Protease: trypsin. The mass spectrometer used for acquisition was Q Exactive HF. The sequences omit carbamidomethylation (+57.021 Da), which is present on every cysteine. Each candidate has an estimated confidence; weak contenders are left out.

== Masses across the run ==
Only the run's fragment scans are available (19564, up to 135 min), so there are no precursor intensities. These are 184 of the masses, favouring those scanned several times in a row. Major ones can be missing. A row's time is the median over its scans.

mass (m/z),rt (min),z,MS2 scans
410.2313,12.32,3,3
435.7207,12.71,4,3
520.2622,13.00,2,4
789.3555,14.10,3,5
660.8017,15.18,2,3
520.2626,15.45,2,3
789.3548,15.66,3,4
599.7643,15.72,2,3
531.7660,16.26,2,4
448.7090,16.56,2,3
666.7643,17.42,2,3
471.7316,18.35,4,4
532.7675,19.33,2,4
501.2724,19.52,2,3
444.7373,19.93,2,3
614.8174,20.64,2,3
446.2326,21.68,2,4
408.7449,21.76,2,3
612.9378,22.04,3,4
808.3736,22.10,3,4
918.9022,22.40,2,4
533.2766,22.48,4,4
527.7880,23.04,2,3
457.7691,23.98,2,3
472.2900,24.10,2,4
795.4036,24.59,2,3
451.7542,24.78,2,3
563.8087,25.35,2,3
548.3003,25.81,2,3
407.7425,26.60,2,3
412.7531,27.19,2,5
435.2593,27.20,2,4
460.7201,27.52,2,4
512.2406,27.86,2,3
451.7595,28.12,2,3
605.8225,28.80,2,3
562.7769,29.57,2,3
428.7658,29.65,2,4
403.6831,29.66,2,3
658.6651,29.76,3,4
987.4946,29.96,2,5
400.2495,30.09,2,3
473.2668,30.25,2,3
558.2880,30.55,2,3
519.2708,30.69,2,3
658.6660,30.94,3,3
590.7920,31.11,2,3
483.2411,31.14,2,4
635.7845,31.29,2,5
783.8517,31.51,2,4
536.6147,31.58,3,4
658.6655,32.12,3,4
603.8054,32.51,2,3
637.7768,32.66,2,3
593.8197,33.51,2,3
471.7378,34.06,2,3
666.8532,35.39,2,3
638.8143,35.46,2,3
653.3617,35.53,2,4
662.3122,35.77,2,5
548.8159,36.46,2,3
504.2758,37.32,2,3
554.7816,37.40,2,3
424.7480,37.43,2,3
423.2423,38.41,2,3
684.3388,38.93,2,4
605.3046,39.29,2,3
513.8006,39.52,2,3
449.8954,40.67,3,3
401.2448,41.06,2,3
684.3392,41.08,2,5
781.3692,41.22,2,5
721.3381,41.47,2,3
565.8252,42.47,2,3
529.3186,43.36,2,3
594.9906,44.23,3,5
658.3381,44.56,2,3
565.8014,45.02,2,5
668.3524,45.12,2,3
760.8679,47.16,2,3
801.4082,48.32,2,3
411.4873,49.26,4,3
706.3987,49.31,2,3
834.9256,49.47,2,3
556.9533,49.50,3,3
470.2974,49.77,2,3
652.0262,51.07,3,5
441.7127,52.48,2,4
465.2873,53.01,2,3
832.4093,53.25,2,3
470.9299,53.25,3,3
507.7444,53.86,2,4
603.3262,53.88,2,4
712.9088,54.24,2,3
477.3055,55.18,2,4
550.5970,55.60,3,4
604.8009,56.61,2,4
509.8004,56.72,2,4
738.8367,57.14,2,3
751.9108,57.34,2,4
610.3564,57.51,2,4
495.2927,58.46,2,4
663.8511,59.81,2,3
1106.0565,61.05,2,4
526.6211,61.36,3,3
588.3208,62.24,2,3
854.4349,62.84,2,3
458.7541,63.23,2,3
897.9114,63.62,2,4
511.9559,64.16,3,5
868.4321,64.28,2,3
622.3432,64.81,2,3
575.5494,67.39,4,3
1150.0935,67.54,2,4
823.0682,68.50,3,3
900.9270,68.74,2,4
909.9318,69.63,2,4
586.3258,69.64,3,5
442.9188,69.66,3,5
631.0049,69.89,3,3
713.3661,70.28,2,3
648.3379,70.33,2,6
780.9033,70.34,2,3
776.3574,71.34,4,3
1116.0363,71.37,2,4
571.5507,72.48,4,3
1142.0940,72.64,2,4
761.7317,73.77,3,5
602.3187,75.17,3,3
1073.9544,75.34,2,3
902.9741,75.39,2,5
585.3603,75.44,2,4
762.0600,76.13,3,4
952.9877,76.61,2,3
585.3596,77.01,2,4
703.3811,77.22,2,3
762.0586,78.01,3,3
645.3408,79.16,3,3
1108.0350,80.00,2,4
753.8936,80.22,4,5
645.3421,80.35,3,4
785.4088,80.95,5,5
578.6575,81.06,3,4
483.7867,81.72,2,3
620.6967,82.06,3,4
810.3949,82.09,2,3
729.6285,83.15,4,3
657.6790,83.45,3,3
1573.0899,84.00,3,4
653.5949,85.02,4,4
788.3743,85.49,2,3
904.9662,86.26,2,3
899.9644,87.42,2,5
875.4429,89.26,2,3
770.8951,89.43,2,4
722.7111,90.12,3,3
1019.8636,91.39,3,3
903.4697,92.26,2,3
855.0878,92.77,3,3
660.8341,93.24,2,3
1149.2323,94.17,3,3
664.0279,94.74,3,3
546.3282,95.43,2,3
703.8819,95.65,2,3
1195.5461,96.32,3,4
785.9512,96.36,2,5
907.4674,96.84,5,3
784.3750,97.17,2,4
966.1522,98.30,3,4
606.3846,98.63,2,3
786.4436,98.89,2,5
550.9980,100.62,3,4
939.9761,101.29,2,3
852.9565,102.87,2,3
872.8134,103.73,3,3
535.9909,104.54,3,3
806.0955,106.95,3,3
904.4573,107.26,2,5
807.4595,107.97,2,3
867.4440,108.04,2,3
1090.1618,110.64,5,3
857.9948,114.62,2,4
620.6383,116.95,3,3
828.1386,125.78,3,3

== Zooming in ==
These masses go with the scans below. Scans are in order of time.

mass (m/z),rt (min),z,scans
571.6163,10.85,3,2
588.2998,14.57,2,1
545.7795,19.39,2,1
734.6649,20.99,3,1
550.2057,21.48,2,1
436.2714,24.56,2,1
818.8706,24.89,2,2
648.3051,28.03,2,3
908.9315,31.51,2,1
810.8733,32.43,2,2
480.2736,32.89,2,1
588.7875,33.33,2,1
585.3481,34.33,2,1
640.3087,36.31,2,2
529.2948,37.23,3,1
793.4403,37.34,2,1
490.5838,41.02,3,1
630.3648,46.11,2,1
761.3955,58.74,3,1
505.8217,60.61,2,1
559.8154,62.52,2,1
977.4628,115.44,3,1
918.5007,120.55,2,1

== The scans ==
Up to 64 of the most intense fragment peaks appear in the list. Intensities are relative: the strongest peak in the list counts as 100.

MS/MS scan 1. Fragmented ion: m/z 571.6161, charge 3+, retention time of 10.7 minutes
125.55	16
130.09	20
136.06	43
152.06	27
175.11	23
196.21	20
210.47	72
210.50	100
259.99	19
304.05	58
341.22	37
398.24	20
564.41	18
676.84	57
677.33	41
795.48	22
Top candidate: TTSAPSEEDPTQKPPK
Confidence: 60%
What each peak is: 676.84 = y12^2+; 341.22 = y3; 175.11 = a2; 795.48 = y7; 398.24 = y7^2+; 130.09 = y1-NH3

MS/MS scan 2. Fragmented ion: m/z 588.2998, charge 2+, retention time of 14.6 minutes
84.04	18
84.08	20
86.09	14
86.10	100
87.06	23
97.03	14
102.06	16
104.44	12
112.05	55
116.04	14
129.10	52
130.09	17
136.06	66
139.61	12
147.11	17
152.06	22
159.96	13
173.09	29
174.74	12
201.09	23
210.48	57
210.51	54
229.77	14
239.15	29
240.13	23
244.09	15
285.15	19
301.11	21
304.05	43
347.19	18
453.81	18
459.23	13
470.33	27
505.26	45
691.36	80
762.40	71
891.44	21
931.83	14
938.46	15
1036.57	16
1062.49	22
Top candidate: LGNEASVSAAEK
Confidence: 99%
What each peak is: 86.10 = immonium L/I; 691.36 = y7; 762.40 = y8; 129.10 = y1-H2O; 505.26 = y5; 87.06 = immonium N; 1062.49 = y11; 301.11 = internal-GNE; 891.44 = y9; 84.08 = immonium K-NH3; 285.15 = b3; 347.19 = y3; 84.04 = immonium E-H2O; 147.11 = y1; 130.09 = y1-NH3; 102.06 = immonium E

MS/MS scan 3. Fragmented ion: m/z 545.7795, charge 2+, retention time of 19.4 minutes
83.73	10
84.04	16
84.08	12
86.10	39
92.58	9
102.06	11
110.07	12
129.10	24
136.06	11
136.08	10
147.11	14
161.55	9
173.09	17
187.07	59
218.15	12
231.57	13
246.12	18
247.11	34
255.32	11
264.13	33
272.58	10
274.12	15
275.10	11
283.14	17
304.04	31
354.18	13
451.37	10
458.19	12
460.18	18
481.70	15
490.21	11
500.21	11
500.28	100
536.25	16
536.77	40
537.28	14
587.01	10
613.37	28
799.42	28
Top candidate: QYGELPANAK
Confidence: 99%
What each peak is: 500.28 = y5; 187.07 = internal-GE; 536.77 = p-H2O^2+; 86.10 = immonium L/I; 264.13 = a2; 613.37 = y6; 799.42 = y8; 129.10 = y1-H2O; 460.18 = b4-H2O; 283.14 = internal-PAN; 84.04 = immonium E-H2O; 274.12 = b2-H2O; 147.11 = y1; 354.18 = internal-PANA; 218.15 = y2; 84.08 = immonium K-NH3; 275.10 = b2-NH3; 102.06 = immonium E; 136.08 = immonium Y

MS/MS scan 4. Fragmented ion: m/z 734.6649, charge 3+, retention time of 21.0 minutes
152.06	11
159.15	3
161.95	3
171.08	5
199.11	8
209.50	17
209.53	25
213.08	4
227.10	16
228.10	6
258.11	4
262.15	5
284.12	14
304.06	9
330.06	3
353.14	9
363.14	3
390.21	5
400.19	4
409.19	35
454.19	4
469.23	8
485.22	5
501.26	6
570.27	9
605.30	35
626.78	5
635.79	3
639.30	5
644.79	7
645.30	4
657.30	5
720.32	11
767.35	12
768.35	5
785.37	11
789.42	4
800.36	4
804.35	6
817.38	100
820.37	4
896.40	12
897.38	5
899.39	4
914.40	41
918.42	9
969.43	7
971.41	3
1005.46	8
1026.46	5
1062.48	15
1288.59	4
Top candidate: TPLEESQEPEGSTPDSQQSR
Confidence: 99%
What each peak is: 817.38 = y7; 914.40 = b8; 605.30 = y5; 409.19 = y7^2+; 227.10 = internal-EP; 1062.48 = y10; 284.12 = internal-PEG; 896.40 = b8-H2O; 767.35 = b7-H2O; 720.32 = y6; 785.37 = b7; 918.42 = y8; 570.27 = b5; 199.11 = b2; 1005.46 = y9; 469.23 = internal-PLEE; 644.79 = y12^2+; 897.38 = b8-NH3; 657.30 = b6; 768.35 = b7-NH3; 390.21 = y3; 262.15 = y2; 639.30 = b6-H2O; 400.19 = y7-H2O^2+; 800.36 = y7-NH3; 213.08 = internal-PD; 258.11 = internal-QE; 1288.59 = y12; 635.79 = y12-H2O^2+

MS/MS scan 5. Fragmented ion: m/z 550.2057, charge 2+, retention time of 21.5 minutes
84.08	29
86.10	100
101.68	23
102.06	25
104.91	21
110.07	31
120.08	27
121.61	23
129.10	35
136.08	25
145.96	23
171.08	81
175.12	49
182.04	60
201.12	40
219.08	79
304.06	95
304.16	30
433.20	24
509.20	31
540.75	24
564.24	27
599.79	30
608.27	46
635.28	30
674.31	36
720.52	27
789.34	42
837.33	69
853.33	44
Top candidate: DM[Oxidation]DSAMEER
Confidence: 99%
What each peak is: 837.33 = y7; 175.12 = y1; 635.28 = y5; 304.16 = y2; 564.24 = y4; 102.06 = immonium E; 433.20 = y3

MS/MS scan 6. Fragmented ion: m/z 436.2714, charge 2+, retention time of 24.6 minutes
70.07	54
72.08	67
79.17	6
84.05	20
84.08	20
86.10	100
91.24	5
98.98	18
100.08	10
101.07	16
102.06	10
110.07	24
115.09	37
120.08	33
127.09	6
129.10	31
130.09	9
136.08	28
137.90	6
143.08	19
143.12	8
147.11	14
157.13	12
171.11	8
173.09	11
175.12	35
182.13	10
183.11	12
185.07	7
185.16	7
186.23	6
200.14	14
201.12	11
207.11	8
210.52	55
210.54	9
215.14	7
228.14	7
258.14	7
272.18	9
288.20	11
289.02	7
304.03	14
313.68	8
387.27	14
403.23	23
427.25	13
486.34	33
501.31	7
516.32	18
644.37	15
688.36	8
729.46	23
Top candidate: VSALNVLR
Confidence: 65%
Competing matches: AAGSVVLVR, probability 5%
The evidence is split between these peptides.
What each peak is (top candidate): 86.10 = immonium L/I; 72.08 = immonium V; 175.12 = y1; 387.27 = y3; 288.20 = y2; 501.31 = y4; 258.14 = b3

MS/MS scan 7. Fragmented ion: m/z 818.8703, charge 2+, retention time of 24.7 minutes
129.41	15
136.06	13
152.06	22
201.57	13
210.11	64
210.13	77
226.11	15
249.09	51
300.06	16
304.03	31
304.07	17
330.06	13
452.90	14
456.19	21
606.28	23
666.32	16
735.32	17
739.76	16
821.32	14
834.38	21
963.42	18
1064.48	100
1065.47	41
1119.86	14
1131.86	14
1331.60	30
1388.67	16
Top candidate: M[Oxidation]TGPAVTEVEGSAEDK
Confidence: 90%
What each peak is: 1064.48 = y10; 249.09 = b2; 606.28 = y6; 834.38 = y8; 456.19 = b5-H2O; 963.42 = y9; 735.32 = y7; 1388.67 = y14; 666.32 = y13^2+

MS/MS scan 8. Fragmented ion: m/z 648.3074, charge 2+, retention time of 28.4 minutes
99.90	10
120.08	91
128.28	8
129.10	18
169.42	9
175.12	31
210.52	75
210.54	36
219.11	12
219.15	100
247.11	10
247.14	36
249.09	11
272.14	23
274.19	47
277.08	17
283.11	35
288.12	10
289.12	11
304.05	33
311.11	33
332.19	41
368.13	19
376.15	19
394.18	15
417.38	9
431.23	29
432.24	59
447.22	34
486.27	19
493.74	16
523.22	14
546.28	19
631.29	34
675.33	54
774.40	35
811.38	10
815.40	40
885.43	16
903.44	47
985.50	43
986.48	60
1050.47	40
Top candidate: M[Oxidation]YGLSNQPDVR
Confidence: 99%
What each peak is: 274.19 = y2; 985.50 = y9; 815.40 = y7; 283.11 = a2; 311.11 = b2; 175.12 = y1; 368.13 = b3; 486.27 = y4

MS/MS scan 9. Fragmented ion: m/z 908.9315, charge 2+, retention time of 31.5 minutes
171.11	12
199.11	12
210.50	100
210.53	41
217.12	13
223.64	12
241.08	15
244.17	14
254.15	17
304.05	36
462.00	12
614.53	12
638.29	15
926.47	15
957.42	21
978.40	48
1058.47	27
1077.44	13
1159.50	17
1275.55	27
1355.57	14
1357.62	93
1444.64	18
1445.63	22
Top candidate: ASLTSPTTTSSESGTSFR
Confidence: 90%
What each peak is: 1357.62 = y13; 1058.47 = y10; 957.42 = y9; 1444.64 = y14; 1159.50 = y11; 254.15 = b3-H2O; 244.17 = a3

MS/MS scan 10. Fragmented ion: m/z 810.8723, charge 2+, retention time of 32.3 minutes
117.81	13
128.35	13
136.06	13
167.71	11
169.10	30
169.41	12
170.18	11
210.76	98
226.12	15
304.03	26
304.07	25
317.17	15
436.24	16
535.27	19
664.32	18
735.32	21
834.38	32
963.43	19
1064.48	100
Compared with scan 7, this peptide measures about 16.00 Da lighter. The peaks in common include scan 7's y7, y8, y9 and y10.
Top candidate: MTGPAVTEVEGSAEDK
Confidence: 90%
What each peak is: 1064.48 = y10; 834.38 = y8; 735.32 = y7; 963.43 = y9; 226.12 = internal-GPA

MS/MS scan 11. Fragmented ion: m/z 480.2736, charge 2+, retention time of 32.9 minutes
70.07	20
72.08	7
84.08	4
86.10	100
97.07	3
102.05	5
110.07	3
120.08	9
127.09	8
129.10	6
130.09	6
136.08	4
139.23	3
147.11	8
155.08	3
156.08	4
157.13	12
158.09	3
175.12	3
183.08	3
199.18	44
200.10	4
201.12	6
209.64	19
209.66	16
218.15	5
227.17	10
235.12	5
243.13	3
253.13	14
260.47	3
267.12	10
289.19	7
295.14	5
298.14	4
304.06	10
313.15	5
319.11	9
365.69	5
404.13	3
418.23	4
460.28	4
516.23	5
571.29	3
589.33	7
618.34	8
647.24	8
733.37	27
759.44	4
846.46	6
Top candidate: LLDSIEAAK
Confidence: 99%
What each peak is: 86.10 = immonium L/I; 199.18 = a2; 733.37 = y7; 227.17 = b2; 618.34 = y6; 147.11 = y1; 289.19 = y3; 201.12 = y2-NH3; 846.46 = y8; 129.10 = y1-H2O; 130.09 = y1-NH3; 218.15 = y2; 102.05 = immonium E; 418.23 = y4; 84.08 = immonium K-NH3; 243.13 = internal-IE

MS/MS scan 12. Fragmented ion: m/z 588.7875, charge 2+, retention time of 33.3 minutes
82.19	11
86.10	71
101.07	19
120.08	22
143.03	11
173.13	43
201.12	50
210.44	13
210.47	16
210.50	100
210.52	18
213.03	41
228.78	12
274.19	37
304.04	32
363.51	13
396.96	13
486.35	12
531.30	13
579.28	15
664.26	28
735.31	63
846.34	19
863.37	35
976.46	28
Top candidate: SLLQACDDVR
Confidence: 99%
What each peak is: 86.10 = immonium L/I; 735.31 = y6; 201.12 = b2; 173.13 = a2; 274.19 = y2; 863.37 = y7; 976.46 = y8; 846.34 = y7-NH3; 101.07 = immonium Q

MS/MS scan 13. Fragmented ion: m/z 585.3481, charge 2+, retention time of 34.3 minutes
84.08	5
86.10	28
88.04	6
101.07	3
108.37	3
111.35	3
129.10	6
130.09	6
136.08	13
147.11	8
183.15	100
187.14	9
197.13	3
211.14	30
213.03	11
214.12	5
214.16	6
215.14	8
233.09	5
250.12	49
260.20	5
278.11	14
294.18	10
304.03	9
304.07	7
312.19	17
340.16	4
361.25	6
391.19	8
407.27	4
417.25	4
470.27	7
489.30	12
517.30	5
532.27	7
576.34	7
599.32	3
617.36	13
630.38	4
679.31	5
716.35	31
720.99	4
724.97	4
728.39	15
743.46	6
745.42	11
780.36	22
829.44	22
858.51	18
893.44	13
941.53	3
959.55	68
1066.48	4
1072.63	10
Top candidate: PITLQQGATLK
Confidence: 99%
What each peak is: 183.15 = a2; 959.55 = y9; 211.14 = b2; 86.10 = immonium L/I; 858.51 = y8; 312.19 = b3; 728.39 = y7-NH3; 617.36 = y6; 489.30 = y5; 745.42 = y7; 1072.63 = y10; 294.18 = b3-H2O; 187.14 = internal-IT-CO; 215.14 = internal-IT; 147.11 = y1; 576.34 = p-H2O^2+; 130.09 = y1-NH3; 361.25 = y3; 129.10 = y1-H2O; 84.08 = immonium K-NH3; 260.20 = y2; 407.27 = b4-H2O; 941.53 = y9-H2O; 101.07 = immonium Q

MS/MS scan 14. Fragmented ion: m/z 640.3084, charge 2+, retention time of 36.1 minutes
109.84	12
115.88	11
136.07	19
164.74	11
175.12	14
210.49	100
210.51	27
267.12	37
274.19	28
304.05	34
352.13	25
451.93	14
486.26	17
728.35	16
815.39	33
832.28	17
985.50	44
Compared with scan 8, the neutral mass is about 16.00 Da lighter. The peaks in common include scan 8's y1, y2, y4, y7 and y9. Moved by the same mass: that scan's b3 to 352.13.
Top candidate: MYGLSNQPDVR
Confidence: 99%
What each peak is: 985.50 = y9; 267.12 = a2; 815.39 = y7; 274.19 = y2; 352.13 = b3; 136.07 = immonium Y; 486.26 = y4; 728.35 = y6; 175.12 = y1

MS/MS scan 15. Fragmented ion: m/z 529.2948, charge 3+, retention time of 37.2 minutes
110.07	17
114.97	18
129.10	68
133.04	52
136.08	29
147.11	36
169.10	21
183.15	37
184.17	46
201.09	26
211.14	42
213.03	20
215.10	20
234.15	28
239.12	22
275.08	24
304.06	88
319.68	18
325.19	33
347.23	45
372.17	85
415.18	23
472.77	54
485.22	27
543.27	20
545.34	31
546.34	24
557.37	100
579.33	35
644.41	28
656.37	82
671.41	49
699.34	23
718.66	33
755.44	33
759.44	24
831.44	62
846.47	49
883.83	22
Top candidate: LKDVEAVCNPIISK
Confidence: 99%
What each peak is: 557.37 = y5; 656.37 = b6; 129.10 = y1-H2O; 831.44 = y7; 133.04 = immonium C(cam); 671.41 = y6; 347.23 = y3; 147.11 = y1; 325.19 = internal-NPI; 755.44 = b7; 234.15 = y2; 485.22 = internal-CNPI; 415.18 = internal-DVEA; 319.68 = b6-H2O^2+

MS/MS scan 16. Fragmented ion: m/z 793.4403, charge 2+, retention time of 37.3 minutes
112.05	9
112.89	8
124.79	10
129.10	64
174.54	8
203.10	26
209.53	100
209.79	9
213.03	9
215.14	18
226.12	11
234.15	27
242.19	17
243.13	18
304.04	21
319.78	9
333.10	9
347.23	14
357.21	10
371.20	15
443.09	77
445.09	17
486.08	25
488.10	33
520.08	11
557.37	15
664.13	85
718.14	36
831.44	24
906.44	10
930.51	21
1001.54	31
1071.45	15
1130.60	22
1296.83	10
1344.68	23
Same neutral mass as scan 15, in a different charge state and at about the same time. Shared peaks include that scan's y2, y3, y5 and y7.
Top candidate: LKDVEAVCNPIISK
Confidence: 90%
What each peak is: 129.10 = y1-H2O; 1001.54 = y9; 234.15 = y2; 831.44 = y7; 1344.68 = y12; 1130.60 = y10; 930.51 = y8; 242.19 = b2; 557.37 = y5; 347.23 = y3; 357.21 = b3

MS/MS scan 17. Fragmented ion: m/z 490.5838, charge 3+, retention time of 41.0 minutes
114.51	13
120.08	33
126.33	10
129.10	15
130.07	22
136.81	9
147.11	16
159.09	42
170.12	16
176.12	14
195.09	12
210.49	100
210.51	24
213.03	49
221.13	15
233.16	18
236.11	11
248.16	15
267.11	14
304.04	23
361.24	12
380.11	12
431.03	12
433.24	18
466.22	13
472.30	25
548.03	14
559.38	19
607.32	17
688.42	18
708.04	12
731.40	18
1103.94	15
Top candidate: GHEQGSWEVVLTK
Confidence: 99%
What each peak is: 159.09 = immonium W; 559.38 = y5; 688.42 = y6; 147.11 = y1; 129.10 = y1-H2O; 248.16 = y2; 195.09 = b2; 361.24 = y3

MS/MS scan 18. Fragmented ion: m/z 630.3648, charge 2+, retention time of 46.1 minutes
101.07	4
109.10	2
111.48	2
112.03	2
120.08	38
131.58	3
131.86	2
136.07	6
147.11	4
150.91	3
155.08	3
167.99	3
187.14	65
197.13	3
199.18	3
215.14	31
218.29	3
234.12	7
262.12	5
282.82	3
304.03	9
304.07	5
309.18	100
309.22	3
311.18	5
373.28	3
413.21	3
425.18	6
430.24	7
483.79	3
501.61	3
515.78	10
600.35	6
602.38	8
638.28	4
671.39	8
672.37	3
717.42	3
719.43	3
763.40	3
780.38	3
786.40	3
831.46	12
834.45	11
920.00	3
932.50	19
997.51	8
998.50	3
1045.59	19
Top candidate: TIITNDGATILK
Confidence: 99%
What each peak is: 187.14 = a2; 215.14 = b2; 1045.59 = y10; 932.50 = y9; 831.46 = y8; 602.38 = y6; 147.11 = y1; 717.42 = y7; 786.40 = b8; 197.13 = b2-H2O; 373.28 = y3

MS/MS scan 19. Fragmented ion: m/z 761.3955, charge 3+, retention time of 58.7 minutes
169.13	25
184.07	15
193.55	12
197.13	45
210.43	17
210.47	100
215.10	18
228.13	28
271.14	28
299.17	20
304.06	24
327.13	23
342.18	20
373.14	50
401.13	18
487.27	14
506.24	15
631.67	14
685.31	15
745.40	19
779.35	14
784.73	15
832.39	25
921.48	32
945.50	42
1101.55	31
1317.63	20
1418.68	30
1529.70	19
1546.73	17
Top candidate: AAVGAAPVVQTTDGVLFHSGDAAK
Confidence: 90%
What each peak is: 921.48 = y18^2+; 1101.55 = y11; 1418.68 = y14; 228.13 = internal-AVG; 832.39 = y8; 299.17 = b4; 1317.63 = y13; 1529.70 = y15-NH3; 1546.73 = y15; 685.31 = y7

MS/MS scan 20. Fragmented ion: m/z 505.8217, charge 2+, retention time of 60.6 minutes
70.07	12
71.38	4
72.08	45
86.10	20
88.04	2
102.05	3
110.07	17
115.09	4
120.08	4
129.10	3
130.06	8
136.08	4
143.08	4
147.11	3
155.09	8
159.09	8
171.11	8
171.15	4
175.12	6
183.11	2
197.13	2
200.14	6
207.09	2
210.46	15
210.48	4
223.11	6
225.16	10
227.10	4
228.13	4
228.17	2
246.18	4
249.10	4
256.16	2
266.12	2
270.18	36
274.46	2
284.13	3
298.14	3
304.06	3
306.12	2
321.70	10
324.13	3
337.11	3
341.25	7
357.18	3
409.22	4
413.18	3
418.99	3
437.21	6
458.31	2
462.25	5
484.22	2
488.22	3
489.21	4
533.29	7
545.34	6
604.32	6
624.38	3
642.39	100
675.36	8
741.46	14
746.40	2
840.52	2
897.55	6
Top candidate: LGVVPSGLLR
Confidence: 99%
What each peak is: 642.39 = y6; 72.08 = immonium V; 270.18 = b3; 86.10 = immonium L/I; 741.46 = y7; 70.07 = immonium P; 321.70 = y6^2+; 171.11 = b2; 175.12 = y1; 545.34 = y5; 897.55 = y9; 624.38 = y6-H2O; 256.16 = internal-GVV; 197.13 = internal-VP; 458.31 = y4

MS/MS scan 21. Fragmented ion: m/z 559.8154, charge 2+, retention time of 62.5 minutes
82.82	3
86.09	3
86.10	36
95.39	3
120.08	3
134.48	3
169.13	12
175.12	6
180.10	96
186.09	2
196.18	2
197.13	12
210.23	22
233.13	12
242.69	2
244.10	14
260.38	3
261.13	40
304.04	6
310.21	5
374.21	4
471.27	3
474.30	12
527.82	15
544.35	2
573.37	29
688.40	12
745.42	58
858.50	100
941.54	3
Top candidate: LM[Oxidation]LGDVSVLR
Confidence: 99%
What each peak is: 858.50 = y8; 745.42 = y7; 261.13 = b2; 86.10 = immonium L/I; 573.37 = y5; 527.82 = p-CH4SO^2+; 688.40 = y6; 474.30 = y4; 233.13 = a2; 197.13 = b2-CH4SO; 175.12 = y1; 310.21 = b3-CH4SO; 374.21 = b3; 941.54 = y9-CH4SO

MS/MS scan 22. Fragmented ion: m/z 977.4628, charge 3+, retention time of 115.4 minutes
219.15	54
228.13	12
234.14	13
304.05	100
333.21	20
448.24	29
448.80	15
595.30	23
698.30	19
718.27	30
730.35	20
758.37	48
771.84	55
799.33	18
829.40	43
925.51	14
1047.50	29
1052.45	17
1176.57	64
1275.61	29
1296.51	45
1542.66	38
Top candidate: FVGTSTHPEDNIEDLVEAFAYFDVSK
Confidence: 90%
What each peak is: 1176.57 = y10; 771.84 = b14^2+; 219.15 = a2; 758.37 = y6; 829.40 = y7; 1542.66 = b14; 448.24 = y4; 1047.50 = y9; 1275.61 = y11; 595.30 = y5; 730.35 = b7; 333.21 = y3; 234.14 = y2; 228.13 = internal-NI

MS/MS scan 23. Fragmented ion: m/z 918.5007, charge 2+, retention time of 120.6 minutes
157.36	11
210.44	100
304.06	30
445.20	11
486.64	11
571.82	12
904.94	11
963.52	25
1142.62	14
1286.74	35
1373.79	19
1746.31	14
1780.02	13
Top candidate: DFTVSPLLTFALENLR
Confidence: 60%
What each peak is: 1286.74 = y11; 963.52 = y8; 1373.79 = y12; 445.20 = b4-H2O

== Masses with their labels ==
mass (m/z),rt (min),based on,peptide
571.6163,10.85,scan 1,TTSAPSEEDPTQKPPK (uncertain)
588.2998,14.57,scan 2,LGNEASVSAAEK
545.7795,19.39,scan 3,QYGELPANAK
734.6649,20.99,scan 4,TPLEESQEPEGSTPDSQQSR
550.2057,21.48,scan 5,DM[Oxidation]DSAMEER
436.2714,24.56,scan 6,VSALNVLR (uncertain)
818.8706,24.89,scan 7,M[Oxidation]TGPAVTEVEGSAEDK
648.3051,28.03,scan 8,M[Oxidation]YGLSNQPDVR
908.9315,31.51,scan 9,ASLTSPTTTSSESGTSFR
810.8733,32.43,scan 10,MTGPAVTEVEGSAEDK
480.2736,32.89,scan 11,LLDSIEAAK
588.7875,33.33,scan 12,SLLQACDDVR
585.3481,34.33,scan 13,PITLQQGATLK
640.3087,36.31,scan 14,MYGLSNQPDVR
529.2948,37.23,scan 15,LKDVEAVCNPIISK
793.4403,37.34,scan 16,LKDVEAVCNPIISK
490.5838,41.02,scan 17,GHEQGSWEVVLTK
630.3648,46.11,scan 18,TIITNDGATILK
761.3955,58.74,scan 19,AAVGAAPVVQTTDGVLFHSGDAAK
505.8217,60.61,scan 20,LGVVPSGLLR
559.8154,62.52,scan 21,LM[Oxidation]LGDVSVLR
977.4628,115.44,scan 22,FVGTSTHPEDNIEDLVEAFAYFDVSK
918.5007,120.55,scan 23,DFTVSPLLTFALENLR (uncertain)